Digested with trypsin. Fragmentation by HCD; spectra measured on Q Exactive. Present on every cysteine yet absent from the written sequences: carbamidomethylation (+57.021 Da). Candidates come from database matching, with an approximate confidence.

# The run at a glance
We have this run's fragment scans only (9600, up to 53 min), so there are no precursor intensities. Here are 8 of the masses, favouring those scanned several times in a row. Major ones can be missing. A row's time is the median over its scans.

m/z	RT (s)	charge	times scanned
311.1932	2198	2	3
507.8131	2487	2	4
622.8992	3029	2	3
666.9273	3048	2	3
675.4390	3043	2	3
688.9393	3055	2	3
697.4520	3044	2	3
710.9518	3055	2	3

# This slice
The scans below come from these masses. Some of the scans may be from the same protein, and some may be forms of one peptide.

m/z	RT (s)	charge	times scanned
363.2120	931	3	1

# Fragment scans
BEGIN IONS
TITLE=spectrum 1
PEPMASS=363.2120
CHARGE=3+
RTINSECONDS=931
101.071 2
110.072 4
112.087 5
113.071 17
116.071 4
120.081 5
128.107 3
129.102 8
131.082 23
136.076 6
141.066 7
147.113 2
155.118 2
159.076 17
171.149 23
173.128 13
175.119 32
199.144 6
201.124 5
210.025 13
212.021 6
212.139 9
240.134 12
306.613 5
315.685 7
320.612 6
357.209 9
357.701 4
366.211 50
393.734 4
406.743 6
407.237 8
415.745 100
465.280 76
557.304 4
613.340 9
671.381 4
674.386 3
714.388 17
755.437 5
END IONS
Assignments:
  175.12 y1
  315.69 y5^2
  366.21 y6^2
  415.75 y7^2
  465.28 y8^2
  159.08 b2
  357.21 b4
  671.38 b7
  613.34 y5-NH3
  714.39 y6-NH3
  357.70 y6-NH3^2
  406.74 y7-H2O^2
  141.07 b2-H2O
  240.13 b3-H2O
  131.08 a2
  171.15 int. VV-CO
  173.13 int. TV-CO
  199.14 int. VV
  201.12 int. TV
  112.09 Imm-R-NH3
Interpretation: GTVVTGRVE(me)R
Probability correct: 75%
Other candidates: GTVVTGR(me)VER (10%)
Too few site-determining ions to place the modification firmly.

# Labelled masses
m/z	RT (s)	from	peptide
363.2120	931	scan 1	GTVVTGRVE(me)R (site uncertain)